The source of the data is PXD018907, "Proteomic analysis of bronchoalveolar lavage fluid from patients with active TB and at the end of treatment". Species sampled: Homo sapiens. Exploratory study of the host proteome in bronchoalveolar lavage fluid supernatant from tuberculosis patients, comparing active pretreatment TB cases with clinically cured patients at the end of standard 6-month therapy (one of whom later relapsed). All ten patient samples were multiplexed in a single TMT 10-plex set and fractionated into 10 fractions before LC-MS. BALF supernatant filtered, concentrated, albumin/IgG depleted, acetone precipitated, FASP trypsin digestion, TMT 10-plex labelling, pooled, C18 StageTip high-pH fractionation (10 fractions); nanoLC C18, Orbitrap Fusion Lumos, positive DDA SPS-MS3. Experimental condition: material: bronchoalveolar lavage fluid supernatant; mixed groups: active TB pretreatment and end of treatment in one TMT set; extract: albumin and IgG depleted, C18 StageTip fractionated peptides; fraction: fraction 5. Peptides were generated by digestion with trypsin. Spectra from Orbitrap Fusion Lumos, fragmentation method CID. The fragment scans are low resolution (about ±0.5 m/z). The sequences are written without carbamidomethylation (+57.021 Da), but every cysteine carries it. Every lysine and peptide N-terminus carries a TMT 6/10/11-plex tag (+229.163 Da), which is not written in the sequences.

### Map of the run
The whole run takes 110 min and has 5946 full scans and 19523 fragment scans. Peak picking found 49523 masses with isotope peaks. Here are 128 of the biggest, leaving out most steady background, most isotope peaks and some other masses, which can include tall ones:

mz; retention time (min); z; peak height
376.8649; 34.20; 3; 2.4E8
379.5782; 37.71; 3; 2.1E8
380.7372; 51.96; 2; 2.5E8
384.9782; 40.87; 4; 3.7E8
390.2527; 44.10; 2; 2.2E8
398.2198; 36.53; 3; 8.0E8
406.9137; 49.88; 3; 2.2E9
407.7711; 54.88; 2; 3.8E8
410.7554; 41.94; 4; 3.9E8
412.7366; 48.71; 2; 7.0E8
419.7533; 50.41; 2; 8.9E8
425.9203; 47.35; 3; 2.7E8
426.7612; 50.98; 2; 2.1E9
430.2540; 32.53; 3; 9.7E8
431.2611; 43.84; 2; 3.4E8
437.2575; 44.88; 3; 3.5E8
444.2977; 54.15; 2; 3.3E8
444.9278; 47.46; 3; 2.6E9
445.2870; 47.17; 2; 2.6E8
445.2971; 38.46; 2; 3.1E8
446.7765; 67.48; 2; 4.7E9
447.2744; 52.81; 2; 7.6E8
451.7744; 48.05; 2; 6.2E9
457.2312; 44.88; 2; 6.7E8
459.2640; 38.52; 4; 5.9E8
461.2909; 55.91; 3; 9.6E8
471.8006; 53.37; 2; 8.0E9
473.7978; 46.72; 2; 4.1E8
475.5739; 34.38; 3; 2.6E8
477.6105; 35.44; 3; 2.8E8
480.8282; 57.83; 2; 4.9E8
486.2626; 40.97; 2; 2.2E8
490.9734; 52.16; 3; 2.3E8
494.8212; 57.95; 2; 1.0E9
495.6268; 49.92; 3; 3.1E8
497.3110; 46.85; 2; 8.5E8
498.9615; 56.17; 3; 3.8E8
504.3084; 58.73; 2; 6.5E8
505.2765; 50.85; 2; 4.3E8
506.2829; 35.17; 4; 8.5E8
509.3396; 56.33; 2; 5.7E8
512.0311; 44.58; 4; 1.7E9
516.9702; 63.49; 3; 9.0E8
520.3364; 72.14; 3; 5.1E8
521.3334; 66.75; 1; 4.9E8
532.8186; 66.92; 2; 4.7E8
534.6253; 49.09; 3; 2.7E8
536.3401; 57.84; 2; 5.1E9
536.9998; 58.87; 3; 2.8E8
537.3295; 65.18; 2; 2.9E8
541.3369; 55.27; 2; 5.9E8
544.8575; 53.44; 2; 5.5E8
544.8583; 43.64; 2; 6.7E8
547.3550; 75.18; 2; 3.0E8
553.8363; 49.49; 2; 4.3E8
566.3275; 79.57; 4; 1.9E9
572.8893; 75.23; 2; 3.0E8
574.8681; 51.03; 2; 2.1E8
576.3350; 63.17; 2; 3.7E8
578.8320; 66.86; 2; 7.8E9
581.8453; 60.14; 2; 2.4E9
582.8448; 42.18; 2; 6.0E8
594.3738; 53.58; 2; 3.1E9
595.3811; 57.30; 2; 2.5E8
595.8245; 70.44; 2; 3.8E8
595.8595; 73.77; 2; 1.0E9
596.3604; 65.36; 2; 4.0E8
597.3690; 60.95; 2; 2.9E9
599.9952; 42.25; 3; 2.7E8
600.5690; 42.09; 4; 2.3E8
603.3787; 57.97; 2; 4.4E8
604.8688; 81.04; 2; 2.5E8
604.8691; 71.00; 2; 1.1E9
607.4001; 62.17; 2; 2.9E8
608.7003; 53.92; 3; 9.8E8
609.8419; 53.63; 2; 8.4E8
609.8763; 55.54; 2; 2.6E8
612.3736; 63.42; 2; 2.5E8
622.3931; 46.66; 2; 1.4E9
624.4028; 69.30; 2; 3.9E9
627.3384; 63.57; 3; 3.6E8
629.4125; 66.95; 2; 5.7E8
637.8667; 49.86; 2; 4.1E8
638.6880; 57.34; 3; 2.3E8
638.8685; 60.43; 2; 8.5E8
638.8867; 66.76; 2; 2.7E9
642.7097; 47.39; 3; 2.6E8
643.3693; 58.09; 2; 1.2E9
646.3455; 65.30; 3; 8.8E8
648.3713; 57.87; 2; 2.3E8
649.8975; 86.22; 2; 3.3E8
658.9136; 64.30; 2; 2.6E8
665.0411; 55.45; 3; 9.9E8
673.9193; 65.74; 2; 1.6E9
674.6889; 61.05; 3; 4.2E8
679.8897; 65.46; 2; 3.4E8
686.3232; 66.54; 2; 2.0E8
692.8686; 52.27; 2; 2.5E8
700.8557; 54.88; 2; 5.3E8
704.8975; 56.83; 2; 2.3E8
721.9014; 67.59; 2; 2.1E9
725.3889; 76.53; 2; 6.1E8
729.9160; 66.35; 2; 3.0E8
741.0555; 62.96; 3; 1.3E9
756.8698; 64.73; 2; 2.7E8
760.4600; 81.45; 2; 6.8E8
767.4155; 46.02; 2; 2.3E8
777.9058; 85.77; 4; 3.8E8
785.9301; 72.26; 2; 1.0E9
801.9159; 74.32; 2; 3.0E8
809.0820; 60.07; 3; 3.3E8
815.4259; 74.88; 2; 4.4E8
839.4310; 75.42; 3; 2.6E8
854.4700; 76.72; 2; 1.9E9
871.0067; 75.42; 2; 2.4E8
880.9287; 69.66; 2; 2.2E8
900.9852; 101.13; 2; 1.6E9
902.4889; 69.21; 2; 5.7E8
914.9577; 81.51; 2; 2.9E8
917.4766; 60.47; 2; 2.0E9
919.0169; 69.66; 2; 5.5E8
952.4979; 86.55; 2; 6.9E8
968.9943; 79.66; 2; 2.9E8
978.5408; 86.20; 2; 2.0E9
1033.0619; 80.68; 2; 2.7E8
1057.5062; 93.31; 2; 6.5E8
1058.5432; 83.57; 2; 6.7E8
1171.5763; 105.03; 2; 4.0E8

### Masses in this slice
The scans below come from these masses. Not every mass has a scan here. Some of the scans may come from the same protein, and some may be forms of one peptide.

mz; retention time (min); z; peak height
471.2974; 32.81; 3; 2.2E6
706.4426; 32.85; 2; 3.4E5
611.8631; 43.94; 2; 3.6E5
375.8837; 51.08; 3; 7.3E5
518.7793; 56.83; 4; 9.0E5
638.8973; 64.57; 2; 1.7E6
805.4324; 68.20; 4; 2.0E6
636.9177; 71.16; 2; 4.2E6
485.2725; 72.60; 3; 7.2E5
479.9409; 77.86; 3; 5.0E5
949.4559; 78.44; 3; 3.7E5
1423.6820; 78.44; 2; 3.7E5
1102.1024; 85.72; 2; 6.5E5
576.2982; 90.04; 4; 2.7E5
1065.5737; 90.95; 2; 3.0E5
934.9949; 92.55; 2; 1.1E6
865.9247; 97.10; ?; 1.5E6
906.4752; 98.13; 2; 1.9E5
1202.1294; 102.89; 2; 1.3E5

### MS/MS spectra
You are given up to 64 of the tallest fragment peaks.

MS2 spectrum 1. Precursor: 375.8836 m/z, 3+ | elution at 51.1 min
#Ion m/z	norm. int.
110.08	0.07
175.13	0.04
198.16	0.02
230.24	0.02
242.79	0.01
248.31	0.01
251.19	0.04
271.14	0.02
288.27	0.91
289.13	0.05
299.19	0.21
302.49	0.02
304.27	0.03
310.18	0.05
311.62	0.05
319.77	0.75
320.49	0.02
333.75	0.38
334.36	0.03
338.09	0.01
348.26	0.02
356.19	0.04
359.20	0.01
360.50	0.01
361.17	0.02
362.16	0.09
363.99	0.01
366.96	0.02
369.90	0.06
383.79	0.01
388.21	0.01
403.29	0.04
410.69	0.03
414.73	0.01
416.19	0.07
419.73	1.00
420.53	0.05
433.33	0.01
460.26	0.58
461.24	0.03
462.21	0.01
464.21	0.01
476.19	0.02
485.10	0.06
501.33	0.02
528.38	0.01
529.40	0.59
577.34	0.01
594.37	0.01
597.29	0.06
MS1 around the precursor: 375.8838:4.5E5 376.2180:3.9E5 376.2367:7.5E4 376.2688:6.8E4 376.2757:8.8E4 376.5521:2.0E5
Ranking:
1. WLHGDLR [0.99]
From: Methanethiol oxidase (SELENBP1, Q13228)
Peak assignments:
175.13 → y1+
288.27 → y2+
403.29 → y3+
460.26 → y4+
597.29 → y5+
299.19 → y5++
416.19 → b1+
529.40 → b2+
333.75 → b3++
362.16 → b4++
419.73 → b5++
501.33 → a2+
110.08 → immonium H
461.24 → y4+ isotope

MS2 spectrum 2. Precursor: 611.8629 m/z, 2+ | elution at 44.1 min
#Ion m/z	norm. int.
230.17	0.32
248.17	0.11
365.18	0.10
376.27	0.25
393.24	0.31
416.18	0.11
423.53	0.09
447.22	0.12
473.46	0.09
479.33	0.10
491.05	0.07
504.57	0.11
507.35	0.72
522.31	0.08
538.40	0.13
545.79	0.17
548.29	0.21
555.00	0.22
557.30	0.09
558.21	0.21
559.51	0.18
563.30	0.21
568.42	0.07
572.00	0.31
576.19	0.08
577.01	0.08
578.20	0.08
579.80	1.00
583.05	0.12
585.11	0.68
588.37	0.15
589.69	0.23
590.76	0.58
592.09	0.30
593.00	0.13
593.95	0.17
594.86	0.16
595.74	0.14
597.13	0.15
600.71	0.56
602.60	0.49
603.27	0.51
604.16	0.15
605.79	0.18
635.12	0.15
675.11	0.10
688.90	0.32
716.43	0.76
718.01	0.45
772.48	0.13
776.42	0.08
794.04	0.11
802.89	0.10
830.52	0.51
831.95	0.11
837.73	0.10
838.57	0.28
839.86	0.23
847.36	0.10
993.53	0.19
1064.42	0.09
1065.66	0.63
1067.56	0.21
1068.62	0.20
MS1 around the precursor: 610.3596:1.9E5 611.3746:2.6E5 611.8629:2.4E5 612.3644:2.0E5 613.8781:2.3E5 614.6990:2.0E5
Ranking:
1. YNPATAK [0.98]
From: Carbonic anhydrase 1 (CA1, P00915)
Peak assignments:
376.27 → y1+
447.22 → y2+
548.29 → y3+
716.43 → y5+
830.52 → y6+
393.24 → b1+
507.35 → b2+
776.42 → b5+
847.36 → b6+
365.18 → a1+
479.33 → a2+
576.19 → a3+
603.27 → prec-H2O++

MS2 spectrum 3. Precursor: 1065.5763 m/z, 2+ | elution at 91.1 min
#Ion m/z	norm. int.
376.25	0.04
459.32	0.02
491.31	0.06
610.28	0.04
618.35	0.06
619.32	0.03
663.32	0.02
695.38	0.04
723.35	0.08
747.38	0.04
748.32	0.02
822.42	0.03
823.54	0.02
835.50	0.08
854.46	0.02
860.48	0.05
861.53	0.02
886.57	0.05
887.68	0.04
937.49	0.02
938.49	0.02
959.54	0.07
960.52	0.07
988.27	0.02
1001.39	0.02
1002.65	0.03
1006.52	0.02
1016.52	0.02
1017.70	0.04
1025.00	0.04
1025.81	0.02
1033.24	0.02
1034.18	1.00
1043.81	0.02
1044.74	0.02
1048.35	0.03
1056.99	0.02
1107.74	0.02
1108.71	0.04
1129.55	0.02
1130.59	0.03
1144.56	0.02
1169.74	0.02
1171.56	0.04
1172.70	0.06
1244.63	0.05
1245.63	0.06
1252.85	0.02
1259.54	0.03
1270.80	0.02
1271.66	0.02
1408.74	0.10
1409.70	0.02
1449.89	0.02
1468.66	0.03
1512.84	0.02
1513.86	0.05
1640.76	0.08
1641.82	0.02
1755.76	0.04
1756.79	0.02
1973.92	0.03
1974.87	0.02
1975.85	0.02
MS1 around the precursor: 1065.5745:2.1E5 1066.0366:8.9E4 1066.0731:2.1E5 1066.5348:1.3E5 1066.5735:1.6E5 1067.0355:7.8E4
Ranking:
1. SSVDELVGIDYSLM[+15.9949]K [0.99]
From: Phospholipid transfer protein (PLTP, P55058)
Peak assignments:
723.35 → y4+
886.57 → y5+
1171.56 → y8+
1512.84 → y11+
747.38 → b5+
860.48 → b6+
959.54 → b7+
1016.52 → b8+
1129.55 → b9+
1244.63 → b10+
748.32 → b5+ isotope
861.53 → b6+ isotope

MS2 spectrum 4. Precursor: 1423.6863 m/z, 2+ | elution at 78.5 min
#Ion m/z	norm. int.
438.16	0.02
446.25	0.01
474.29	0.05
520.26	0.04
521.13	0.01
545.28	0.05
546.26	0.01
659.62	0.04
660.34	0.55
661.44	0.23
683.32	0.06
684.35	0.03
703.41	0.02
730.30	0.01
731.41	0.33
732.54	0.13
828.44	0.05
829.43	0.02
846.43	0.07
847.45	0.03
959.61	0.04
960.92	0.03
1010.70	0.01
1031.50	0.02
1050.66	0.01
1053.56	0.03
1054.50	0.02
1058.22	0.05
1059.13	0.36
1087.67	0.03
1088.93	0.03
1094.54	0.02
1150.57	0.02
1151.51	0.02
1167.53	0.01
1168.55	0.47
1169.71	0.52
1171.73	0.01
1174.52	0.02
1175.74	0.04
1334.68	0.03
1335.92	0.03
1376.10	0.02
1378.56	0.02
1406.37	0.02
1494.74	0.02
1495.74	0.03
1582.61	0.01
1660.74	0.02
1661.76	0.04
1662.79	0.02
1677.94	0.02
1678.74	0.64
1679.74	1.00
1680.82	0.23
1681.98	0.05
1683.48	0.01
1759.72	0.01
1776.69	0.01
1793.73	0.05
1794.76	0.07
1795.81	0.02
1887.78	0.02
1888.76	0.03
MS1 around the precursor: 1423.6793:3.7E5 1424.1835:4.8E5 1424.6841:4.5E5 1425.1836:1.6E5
Ranking:
1. MLADAPPQDPSCCSGALYYGSK [0.99]
From: Inter-alpha-trypsin inhibitor heavy chain H2 (ITIH2, P19823)
Peak assignments:
520.26 → y3+
683.32 → y4+
846.43 → y5+
959.61 → y6+
1087.67 → y8+
1174.52 → y9+
1678.74 → y13+
1793.73 → y14+
474.29 → b2+
545.28 → b3+
660.34 → b4+
731.41 → b5+
1053.56 → b8+
1168.55 → b9+
1759.72 → b14+
1887.78 → b16+
1660.74 → y13-H2O+
1661.76 → y13-NH3+
1150.57 → b9-H2O+
1151.51 → b9-NH3+
1495.74 → b12-NH3+
703.41 → a5+
521.13 → y3+ isotope
546.26 → b3+ isotope
661.44 → b4+ isotope
684.35 → y4+ isotope
732.54 → b5+ isotope
847.45 → y5+ isotope
1054.50 → b8+ isotope
1662.79 → y13-NH3+ isotope

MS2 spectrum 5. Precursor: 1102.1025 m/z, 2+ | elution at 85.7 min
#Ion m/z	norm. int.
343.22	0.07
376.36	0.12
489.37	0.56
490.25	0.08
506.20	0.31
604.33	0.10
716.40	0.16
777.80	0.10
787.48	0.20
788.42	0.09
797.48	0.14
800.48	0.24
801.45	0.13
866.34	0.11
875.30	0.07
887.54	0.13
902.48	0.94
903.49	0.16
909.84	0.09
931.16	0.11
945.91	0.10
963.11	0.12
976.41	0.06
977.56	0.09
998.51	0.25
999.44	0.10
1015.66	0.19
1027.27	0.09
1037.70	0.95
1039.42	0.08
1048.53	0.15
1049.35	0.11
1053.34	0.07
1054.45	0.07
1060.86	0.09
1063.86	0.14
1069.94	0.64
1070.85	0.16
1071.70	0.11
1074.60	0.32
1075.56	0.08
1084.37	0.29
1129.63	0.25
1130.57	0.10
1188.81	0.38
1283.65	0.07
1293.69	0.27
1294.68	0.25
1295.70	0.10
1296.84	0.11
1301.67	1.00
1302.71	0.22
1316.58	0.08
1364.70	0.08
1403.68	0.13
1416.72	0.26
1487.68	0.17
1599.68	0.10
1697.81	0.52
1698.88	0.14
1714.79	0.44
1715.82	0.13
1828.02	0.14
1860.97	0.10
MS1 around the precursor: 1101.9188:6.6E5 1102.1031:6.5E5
Ranking:
1. LYPIAN[+0.9840]GN[+0.9840]NQSPVDIK [0.85]
2. LYPIAN[+0.9840]GNN[+0.9840]QSPVDIK [0.15]
From: Carbonic anhydrase 1 (CA1, P00915)
Peak assignments under the best match:
376.36 → y1+
489.37 → y2+
604.33 → y3+
800.48 → y5+
887.54 → y6+
1015.66 → y7+
1129.63 → y8+
1301.67 → y10+
1416.72 → y11+
1487.68 → y12+
1697.81 → y14+
1860.97 → y15+
931.16 → y15++
343.22 → b1+
506.20 → b2+
716.40 → b4+
787.48 → b5+
902.48 → b6+
1074.60 → b8+
1316.58 → b10+
1403.68 → b11+
1599.68 → b13+
1714.79 → b14+
1828.02 → b15+
998.51 → y7-NH3+
1283.65 → y10-H2O+
490.25 → y2+ isotope
788.42 → b5+ isotope
801.45 → y5+ isotope
903.49 → b6+ isotope
999.44 → y7-NH3+ isotope
1075.56 → b8+ isotope
1130.57 → y8+ isotope
1302.71 → y10+ isotope
1698.88 → y14+ isotope
1715.82 → b14+ isotope

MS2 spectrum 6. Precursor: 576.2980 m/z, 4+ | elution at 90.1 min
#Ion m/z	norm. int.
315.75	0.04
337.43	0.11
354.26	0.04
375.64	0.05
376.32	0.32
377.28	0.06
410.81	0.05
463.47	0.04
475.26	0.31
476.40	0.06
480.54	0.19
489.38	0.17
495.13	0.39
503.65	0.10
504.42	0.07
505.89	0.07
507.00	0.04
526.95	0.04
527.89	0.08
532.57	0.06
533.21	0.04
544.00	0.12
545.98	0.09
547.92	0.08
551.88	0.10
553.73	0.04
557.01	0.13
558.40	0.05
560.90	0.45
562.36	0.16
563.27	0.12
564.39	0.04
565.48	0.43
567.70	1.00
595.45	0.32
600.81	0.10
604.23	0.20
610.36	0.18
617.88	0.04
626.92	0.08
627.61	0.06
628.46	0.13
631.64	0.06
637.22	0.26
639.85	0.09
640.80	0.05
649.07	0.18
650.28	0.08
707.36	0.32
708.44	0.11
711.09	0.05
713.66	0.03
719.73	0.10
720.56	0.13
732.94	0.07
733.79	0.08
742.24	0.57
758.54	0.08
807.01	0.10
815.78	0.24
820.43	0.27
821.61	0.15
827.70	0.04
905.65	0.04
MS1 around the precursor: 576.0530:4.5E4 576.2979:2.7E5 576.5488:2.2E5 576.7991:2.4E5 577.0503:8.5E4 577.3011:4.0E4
Ranking: no peptide assigned

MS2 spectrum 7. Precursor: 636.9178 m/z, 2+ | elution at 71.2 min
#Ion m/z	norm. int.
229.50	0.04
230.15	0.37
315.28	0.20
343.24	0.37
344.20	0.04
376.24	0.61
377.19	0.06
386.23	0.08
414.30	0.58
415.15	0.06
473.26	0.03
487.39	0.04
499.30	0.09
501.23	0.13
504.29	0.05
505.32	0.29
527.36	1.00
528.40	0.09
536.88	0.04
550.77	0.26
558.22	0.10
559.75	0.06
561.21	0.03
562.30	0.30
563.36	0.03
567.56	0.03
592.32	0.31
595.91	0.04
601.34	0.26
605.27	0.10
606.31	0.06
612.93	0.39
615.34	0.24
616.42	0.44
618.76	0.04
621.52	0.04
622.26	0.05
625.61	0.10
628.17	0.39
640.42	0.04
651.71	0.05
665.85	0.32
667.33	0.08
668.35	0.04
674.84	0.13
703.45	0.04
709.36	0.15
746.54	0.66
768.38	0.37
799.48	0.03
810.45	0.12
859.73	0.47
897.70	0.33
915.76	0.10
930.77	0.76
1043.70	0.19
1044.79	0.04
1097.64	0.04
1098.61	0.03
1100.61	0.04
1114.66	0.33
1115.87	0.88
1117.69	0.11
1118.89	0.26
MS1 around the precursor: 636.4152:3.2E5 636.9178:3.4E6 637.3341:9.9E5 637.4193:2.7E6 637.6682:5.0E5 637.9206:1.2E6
Ranking:
1. LALIQEK [0.99]
From: Glutathione S-transferase A2 (GSTA2, P09210)
Peak assignments:
376.24 → y1+
505.32 → y2+
746.54 → y4+
859.73 → y5+
930.77 → y6+
343.24 → b1+
414.30 → b2+
527.36 → b3+
640.42 → b4+
768.38 → b5+
897.70 → b6+
487.39 → y2-H2O+
615.34 → y3-H2O+
315.28 → a1+
386.23 → a2+
499.30 → a3+
628.17 → prec-H2O++
377.19 → y1+ isotope
415.15 → b2+ isotope
528.40 → b3+ isotope

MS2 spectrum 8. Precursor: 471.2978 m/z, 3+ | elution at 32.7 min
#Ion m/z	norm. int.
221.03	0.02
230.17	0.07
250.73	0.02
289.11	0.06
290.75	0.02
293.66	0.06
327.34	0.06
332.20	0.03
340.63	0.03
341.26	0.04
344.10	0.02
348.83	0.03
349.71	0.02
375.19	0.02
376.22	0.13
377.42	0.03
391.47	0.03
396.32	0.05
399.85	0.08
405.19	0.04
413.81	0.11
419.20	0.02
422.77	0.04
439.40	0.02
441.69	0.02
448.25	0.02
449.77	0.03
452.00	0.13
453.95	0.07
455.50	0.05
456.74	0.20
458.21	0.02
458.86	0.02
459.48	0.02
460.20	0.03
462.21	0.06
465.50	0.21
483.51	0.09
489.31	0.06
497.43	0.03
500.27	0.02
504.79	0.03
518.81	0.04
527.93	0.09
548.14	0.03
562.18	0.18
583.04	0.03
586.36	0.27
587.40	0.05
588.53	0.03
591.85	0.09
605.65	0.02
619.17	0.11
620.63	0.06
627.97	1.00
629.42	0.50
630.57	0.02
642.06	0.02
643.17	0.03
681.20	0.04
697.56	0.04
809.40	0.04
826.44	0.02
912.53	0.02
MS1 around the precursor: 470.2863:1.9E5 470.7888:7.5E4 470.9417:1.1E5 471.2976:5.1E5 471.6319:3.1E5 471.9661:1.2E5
Ranking:
1. NRPTQPLK [0.99]
From: Carbonic anhydrase 1 (CA1, P00915)
Peak assignments:
376.22 → y1+
489.31 → y2+
586.36 → y3+
912.53 → y6+
456.74 → y6++
500.27 → b2+
826.44 → b5+
413.81 → b5++
462.21 → b6++
518.81 → b7++
465.50 → prec-H2O+++
587.40 → y3+ isotope

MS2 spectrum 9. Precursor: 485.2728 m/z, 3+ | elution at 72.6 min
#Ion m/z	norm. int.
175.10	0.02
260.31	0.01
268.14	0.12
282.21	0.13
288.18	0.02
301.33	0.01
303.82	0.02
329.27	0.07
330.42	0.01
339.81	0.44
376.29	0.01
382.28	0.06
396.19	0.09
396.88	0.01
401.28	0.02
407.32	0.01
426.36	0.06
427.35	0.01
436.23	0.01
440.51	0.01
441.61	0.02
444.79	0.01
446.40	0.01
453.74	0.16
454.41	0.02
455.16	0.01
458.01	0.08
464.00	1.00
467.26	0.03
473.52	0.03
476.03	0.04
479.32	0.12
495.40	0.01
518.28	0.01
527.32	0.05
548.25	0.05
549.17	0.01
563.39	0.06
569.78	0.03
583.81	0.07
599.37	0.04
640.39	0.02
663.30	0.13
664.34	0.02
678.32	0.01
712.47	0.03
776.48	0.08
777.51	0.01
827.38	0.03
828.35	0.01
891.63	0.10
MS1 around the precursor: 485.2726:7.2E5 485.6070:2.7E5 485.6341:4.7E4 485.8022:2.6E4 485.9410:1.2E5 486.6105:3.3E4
Ranking:
1. VPHDLDM[+15.9949]LLR [0.99]
From: Phospholipid transfer protein (PLTP, P55058)
Peak assignments:
175.10 → y1+
401.28 → y3+
548.25 → y4+
663.30 → y5+
776.48 → y6+
891.63 → y7+
329.27 → b1+
426.36 → b2+
282.21 → b3++
339.81 → b4++
396.19 → b5++
453.74 → b6++
527.32 → b7++
583.81 → b8++
640.39 → b9++
479.32 → prec-H2O+++
427.35 → b2+ isotope
549.17 → y4+ isotope
664.34 → y5+ isotope
777.51 → y6+ isotope

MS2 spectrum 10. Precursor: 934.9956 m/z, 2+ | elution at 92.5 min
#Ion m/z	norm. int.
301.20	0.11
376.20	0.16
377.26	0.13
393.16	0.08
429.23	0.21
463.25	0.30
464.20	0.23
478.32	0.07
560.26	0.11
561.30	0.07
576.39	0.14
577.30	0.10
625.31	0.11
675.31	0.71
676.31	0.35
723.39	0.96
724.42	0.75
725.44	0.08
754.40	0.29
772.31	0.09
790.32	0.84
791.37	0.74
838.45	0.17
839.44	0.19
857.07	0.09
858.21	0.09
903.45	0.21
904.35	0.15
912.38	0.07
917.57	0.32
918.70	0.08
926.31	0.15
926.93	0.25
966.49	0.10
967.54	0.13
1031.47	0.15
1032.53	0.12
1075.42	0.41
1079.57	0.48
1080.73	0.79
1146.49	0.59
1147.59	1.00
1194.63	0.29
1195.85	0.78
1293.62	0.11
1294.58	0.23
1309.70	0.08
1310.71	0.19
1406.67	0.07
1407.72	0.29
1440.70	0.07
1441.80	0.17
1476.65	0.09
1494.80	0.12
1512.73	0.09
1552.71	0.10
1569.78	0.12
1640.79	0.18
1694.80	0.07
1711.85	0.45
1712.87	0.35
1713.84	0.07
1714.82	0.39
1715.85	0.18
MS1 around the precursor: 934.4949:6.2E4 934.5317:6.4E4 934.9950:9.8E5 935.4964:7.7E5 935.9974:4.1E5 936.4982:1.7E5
Ranking:
1. AQMDDLQDFLSK [0.99]
From: Inter-alpha-trypsin inhibitor heavy chain H2 (ITIH2, P19823)
Peak assignments:
376.20 → y1+
463.25 → y2+
576.39 → y3+
723.39 → y4+
838.45 → y5+
966.49 → y6+
1079.57 → y7+
1194.63 → y8+
1309.70 → y9+
1440.70 → y10+
301.20 → b1+
429.23 → b2+
560.26 → b3+
675.31 → b4+
790.32 → b5+
903.45 → b6+
1031.47 → b7+
1146.49 → b8+
1293.62 → b9+
1406.67 → b10+
772.31 → b5-H2O+
1476.65 → b11-NH3+
926.93 → prec-NH3++
676.31 → b4+ isotope
904.35 → b6+ isotope
1032.53 → b7+ isotope

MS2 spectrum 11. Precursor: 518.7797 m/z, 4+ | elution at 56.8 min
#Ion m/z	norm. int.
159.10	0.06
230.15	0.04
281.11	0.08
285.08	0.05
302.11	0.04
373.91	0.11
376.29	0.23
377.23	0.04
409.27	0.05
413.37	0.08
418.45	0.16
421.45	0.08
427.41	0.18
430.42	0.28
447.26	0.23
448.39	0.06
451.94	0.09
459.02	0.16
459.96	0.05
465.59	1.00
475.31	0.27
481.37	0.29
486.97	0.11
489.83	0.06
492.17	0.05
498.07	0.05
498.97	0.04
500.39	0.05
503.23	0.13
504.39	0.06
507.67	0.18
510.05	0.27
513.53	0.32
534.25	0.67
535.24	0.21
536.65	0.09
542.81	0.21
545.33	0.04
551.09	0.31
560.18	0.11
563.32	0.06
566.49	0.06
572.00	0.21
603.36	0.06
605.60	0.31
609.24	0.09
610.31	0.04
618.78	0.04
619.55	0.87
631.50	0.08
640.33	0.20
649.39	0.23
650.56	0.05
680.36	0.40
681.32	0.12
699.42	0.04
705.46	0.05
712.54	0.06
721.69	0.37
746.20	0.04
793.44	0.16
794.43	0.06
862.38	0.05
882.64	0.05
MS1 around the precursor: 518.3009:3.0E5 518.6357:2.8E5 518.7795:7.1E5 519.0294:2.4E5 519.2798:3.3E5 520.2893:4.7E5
Ranking:
1. YSAELHVAHWN[+0.9840]SAK [0.95]
From: Carbonic anhydrase 1 (CA1, P00915)
Peak assignments:
376.29 → y1+
447.26 → y2+
534.25 → y3+
649.39 → y4+
418.45 → y5++
486.97 → y6++
572.00 → y8++
640.33 → y9++
427.41 → y9+++
680.36 → b4+
793.44 → b5+
551.09 → b8++
619.55 → b9++
712.54 → b10++
475.31 → b10+++
159.10 → immonium W
377.23 → y1+ isotope
448.39 → y2+ isotope
535.24 → y3+ isotope
650.56 → y4+ isotope
681.32 → b4+ isotope
794.43 → b5+ isotope

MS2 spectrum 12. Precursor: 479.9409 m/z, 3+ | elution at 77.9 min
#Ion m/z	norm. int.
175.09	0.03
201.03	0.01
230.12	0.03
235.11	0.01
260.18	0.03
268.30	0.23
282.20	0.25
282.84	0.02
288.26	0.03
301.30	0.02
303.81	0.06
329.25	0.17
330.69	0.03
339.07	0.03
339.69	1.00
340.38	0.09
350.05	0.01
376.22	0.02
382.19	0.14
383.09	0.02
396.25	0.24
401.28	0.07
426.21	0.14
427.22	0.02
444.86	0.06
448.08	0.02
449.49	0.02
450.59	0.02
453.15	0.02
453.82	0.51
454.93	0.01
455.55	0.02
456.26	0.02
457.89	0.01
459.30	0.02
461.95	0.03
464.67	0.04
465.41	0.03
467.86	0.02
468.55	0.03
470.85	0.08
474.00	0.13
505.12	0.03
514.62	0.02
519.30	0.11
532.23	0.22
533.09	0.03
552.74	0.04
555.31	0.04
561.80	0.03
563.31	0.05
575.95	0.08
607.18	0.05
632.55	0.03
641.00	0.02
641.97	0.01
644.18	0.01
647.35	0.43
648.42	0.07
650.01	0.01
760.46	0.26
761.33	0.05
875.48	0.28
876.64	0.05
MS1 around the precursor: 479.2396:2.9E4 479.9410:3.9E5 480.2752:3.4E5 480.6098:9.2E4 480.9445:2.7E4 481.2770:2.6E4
Relative to scan 9, the neutral mass is about 16.00 Da lighter. The peaks in common include scan 9's b1+, b2+, b3++, b4++, b5++, b6++, y1+ and y3+. Moved by the same mass, divided by the ion's charge: that scan's b7++ to 519.30, b8++ to 575.95, y4+ to 532.23, y5+ to 647.35, y6+ to 760.46.
Ranking:
1. VPHDLDMLLR [0.99]
From: Phospholipid transfer protein (PLTP, P55058)
Peak assignments:
175.09 → y1+
288.26 → y2+
401.28 → y3+
532.23 → y4+
647.35 → y5+
760.46 → y6+
875.48 → y7+
555.31 → y9++
329.25 → b1+
426.21 → b2+
563.31 → b3+
282.20 → b3++
339.69 → b4++
396.25 → b5++
453.82 → b6++
519.30 → b7++
575.95 → b8++
301.30 → a1+
474.00 → prec-H2O+++
427.22 → b2+ isotope
533.09 → y4+ isotope
648.42 → y5+ isotope
761.33 → y6+ isotope
876.64 → y7+ isotope

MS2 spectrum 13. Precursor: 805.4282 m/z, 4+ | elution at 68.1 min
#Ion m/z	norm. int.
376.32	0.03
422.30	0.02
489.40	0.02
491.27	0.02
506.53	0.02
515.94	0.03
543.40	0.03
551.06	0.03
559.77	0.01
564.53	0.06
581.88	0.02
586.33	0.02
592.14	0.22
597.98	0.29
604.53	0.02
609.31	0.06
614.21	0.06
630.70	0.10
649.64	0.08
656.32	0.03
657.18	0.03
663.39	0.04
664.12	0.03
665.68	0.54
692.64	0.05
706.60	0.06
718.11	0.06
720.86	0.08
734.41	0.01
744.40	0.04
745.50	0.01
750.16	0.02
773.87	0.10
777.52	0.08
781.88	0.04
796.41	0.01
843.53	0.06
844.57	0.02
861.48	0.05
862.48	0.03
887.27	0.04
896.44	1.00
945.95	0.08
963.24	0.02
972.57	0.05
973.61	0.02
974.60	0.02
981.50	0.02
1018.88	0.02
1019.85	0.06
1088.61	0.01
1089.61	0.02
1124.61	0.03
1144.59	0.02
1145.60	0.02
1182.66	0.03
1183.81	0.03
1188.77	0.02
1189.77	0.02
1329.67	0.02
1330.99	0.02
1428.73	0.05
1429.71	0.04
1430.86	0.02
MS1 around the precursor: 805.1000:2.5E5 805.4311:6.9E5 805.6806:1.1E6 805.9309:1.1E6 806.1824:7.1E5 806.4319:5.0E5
Compared with scan 8, the neutral mass is about 1806.81 Da heavier. The peaks in common include scan 8's y1+, y2+ and y3+.
Ranking:
1. SLLSNVEGDNAVPMQHN[+0.9840]NRPTQPLK [0.80]
2. SLLSNVEGDNAVPMQHNN[+0.9840]RPTQPLK [0.15]
From: Carbonic anhydrase 1 (CA1, P00915)
Peak assignments under the best match:
376.32 → y1+
489.40 → y2+
586.33 → y3+
1182.66 → y8+
649.64 → y9++
718.11 → y10++
896.44 → y13++
597.98 → y13+++
945.95 → y14++
630.70 → y14+++
1188.77 → y19++
543.40 → b3+
744.40 → b5+
843.53 → b6+
972.57 → b7+
1144.59 → b9+
1329.67 → b11+
665.68 → b11++
1428.73 → b12+
745.50 → b5+ isotope
844.57 → b6+ isotope
973.61 → b7+ isotope
1145.60 → b9+ isotope
1429.71 → b12+ isotope

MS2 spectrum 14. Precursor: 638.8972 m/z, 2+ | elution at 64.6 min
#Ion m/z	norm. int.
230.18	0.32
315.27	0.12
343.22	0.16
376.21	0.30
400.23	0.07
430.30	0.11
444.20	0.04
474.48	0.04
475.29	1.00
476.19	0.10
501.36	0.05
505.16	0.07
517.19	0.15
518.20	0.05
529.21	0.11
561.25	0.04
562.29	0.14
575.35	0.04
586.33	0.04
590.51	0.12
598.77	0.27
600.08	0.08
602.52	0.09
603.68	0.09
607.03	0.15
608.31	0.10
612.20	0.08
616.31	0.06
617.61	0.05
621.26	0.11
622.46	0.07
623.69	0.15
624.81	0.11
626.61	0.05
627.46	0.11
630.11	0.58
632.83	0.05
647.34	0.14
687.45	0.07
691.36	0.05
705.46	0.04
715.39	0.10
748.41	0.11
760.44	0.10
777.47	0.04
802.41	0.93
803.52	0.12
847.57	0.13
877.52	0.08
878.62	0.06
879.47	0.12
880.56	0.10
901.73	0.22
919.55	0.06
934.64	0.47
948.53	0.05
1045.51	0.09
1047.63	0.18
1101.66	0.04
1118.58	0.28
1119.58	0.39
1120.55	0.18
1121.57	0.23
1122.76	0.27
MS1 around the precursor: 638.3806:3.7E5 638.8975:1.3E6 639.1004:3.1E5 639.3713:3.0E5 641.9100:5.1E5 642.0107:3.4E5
Ranking:
1. ISSLGDVK [0.99]
From: Methanethiol oxidase (SELENBP1, Q13228)
Peak assignments:
376.21 → y1+
475.29 → y2+
590.51 → y3+
647.34 → y4+
760.44 → y5+
847.57 → y6+
934.64 → y7+
343.22 → b1+
430.30 → b2+
517.19 → b3+
687.45 → b5+
802.41 → b6+
315.27 → a1+
630.11 → prec-H2O++
476.19 → y2+ isotope
518.20 → b3+ isotope
803.52 → b6+ isotope

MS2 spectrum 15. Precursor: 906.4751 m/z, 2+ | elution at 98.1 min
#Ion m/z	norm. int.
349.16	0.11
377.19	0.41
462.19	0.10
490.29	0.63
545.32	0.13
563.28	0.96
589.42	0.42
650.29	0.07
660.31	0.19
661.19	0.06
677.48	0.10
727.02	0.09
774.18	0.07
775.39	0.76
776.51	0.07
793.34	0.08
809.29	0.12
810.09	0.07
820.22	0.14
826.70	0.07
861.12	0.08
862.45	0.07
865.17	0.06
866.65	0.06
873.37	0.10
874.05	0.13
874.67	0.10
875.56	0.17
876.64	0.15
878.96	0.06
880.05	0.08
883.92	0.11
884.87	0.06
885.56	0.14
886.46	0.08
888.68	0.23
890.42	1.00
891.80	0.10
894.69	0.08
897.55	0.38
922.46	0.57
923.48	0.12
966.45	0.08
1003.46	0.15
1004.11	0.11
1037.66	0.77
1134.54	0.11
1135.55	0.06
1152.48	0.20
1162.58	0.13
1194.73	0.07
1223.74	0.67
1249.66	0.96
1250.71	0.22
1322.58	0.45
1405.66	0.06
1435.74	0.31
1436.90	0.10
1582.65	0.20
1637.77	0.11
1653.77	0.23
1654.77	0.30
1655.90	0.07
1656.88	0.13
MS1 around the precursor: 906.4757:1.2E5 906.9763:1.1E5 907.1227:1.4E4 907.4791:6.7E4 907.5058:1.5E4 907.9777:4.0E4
Ranking:
1. FLVADDIMDSSLTR [0.99]
From: Farnesyl pyrophosphate synthase (FDPS, P14324)
Peak assignments:
563.28 → y5+
809.29 → y7+
922.46 → y8+
1037.66 → y9+
1152.48 → y10+
1223.74 → y11+
1322.58 → y12+
1435.74 → y13+
377.19 → b1+
490.29 → b2+
589.42 → b3+
775.39 → b5+
890.42 → b6+
1003.46 → b7+
1134.54 → b8+
1249.66 → b9+
1637.77 → b13+
545.32 → y5-H2O+
1405.66 → b11-H2O+
349.16 → a1+
862.45 → a6+
462.19 → a2+ or y8++
660.31 → b4+ or y6-H2O+
897.55 → prec-H2O++
776.51 → b5+ isotope
923.48 → y8+ isotope
1250.71 → b9+ isotope
1436.90 → y13+ isotope

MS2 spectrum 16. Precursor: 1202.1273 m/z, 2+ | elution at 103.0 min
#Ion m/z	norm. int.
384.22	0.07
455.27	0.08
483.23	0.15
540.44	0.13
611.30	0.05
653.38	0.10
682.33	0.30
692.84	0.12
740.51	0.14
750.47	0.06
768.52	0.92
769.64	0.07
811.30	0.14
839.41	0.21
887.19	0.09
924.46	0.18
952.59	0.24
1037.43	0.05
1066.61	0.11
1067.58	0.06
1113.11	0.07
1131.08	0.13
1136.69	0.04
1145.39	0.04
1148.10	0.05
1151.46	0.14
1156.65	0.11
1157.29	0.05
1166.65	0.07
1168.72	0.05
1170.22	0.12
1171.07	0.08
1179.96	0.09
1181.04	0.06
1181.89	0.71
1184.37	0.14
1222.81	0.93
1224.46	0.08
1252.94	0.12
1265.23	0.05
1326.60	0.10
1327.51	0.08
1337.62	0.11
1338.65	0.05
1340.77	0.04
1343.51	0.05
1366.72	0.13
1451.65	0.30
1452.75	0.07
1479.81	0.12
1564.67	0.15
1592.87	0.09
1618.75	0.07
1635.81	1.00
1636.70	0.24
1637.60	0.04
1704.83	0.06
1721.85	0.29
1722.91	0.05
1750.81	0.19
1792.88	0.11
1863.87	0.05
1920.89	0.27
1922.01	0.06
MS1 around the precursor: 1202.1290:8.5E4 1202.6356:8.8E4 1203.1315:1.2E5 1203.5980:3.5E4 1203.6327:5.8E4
Ranking:
1. PGVGLDAINDANLLEACIYR [0.99]
From: Farnesyl pyrophosphate synthase (FDPS, P14324)
Peak assignments:
611.30 → y4+
682.33 → y5+
811.30 → y6+
924.46 → y7+
1037.43 → y8+
1151.46 → y9+
1222.81 → y10+
1337.62 → y11+
1451.65 → y12+
1564.67 → y13+
1635.81 → y14+
1750.81 → y15+
1863.87 → y16+
1920.89 → y17+
384.22 → b2+
483.23 → b3+
540.44 → b4+
653.38 → b5+
768.52 → b6+
839.41 → b7+
952.59 → b8+
1066.61 → b9+
1181.89 → b10+
1366.72 → b12+
1479.81 → b13+
1592.87 → b14+
1721.85 → b15+
1792.88 → b16+
1618.75 → y14-NH3+
750.47 → b6-H2O+
1704.83 → b15-NH3+
455.27 → a3+
740.51 → a6+
769.64 → b6+ isotope
1067.58 → b9+ isotope
1338.65 → y11+ isotope
1452.75 → y12+ isotope
1636.70 → y14+ isotope
1722.91 → b15+ isotope
1922.01 → y17+ isotope

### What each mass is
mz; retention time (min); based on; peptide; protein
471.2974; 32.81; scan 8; NRPTQPLK; CA1
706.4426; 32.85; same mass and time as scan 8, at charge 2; NRPTQPLK; CA1
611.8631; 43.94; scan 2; YNPATAK; CA1
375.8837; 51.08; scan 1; WLHGDLR; SELENBP1
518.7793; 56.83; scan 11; YSAELHVAHWN[+0.9840]SAK; CA1
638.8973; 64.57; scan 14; ISSLGDVK; SELENBP1
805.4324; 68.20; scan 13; SLLSNVEGDNAVPMQHN[+0.9840]NRPTQPLK (site uncertain); CA1
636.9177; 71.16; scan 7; LALIQEK; GSTA2
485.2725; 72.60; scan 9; VPHDLDM[+15.9949]LLR; PLTP
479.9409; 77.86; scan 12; VPHDLDMLLR; PLTP
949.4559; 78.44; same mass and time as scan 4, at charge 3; MLADAPPQDPSCCSGALYYGSK; ITIH2
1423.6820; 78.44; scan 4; MLADAPPQDPSCCSGALYYGSK; ITIH2
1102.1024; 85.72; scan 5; LYPIAN[+0.9840]GN[+0.9840]NQSPVDIK (site uncertain); CA1
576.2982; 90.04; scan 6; unknown; -
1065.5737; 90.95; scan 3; SSVDELVGIDYSLM[+15.9949]K; PLTP
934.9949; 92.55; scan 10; AQMDDLQDFLSK; ITIH2
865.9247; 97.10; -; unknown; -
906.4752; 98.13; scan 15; FLVADDIMDSSLTR; FDPS
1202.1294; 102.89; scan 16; PGVGLDAINDANLLEACIYR; FDPS

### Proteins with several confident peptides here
- Scans 1 and 14: 2 peptides of Methanethiol oxidase (SELENBP1, Q13228). These scans cover residues 149-156 and 327-333 of its 472 residues.
- Scans 2, 5, 8, 11 and 13: 5 peptides of Carbonic anhydrase 1 (CA1, P00915). These scans cover residues 20-35, 52-58, 115-128 and 229-253 of its 261 residues.
- Scans 3, 9 and 12: 2 peptides of Phospholipid transfer protein (PLTP, P55058). These scans cover residues 207-221 and 295-304 of its 493 residues.
- Scans 4 and 10: 2 peptides of Inter-alpha-trypsin inhibitor heavy chain H2 (ITIH2, P19823). These scans cover residues 560-571 and 639-660 of its 946 residues.
- Scans 15 and 16: 2 peptides of Farnesyl pyrophosphate synthase (FDPS, P14324). These scans cover residues 165-178 and 188-207 of its 419 residues.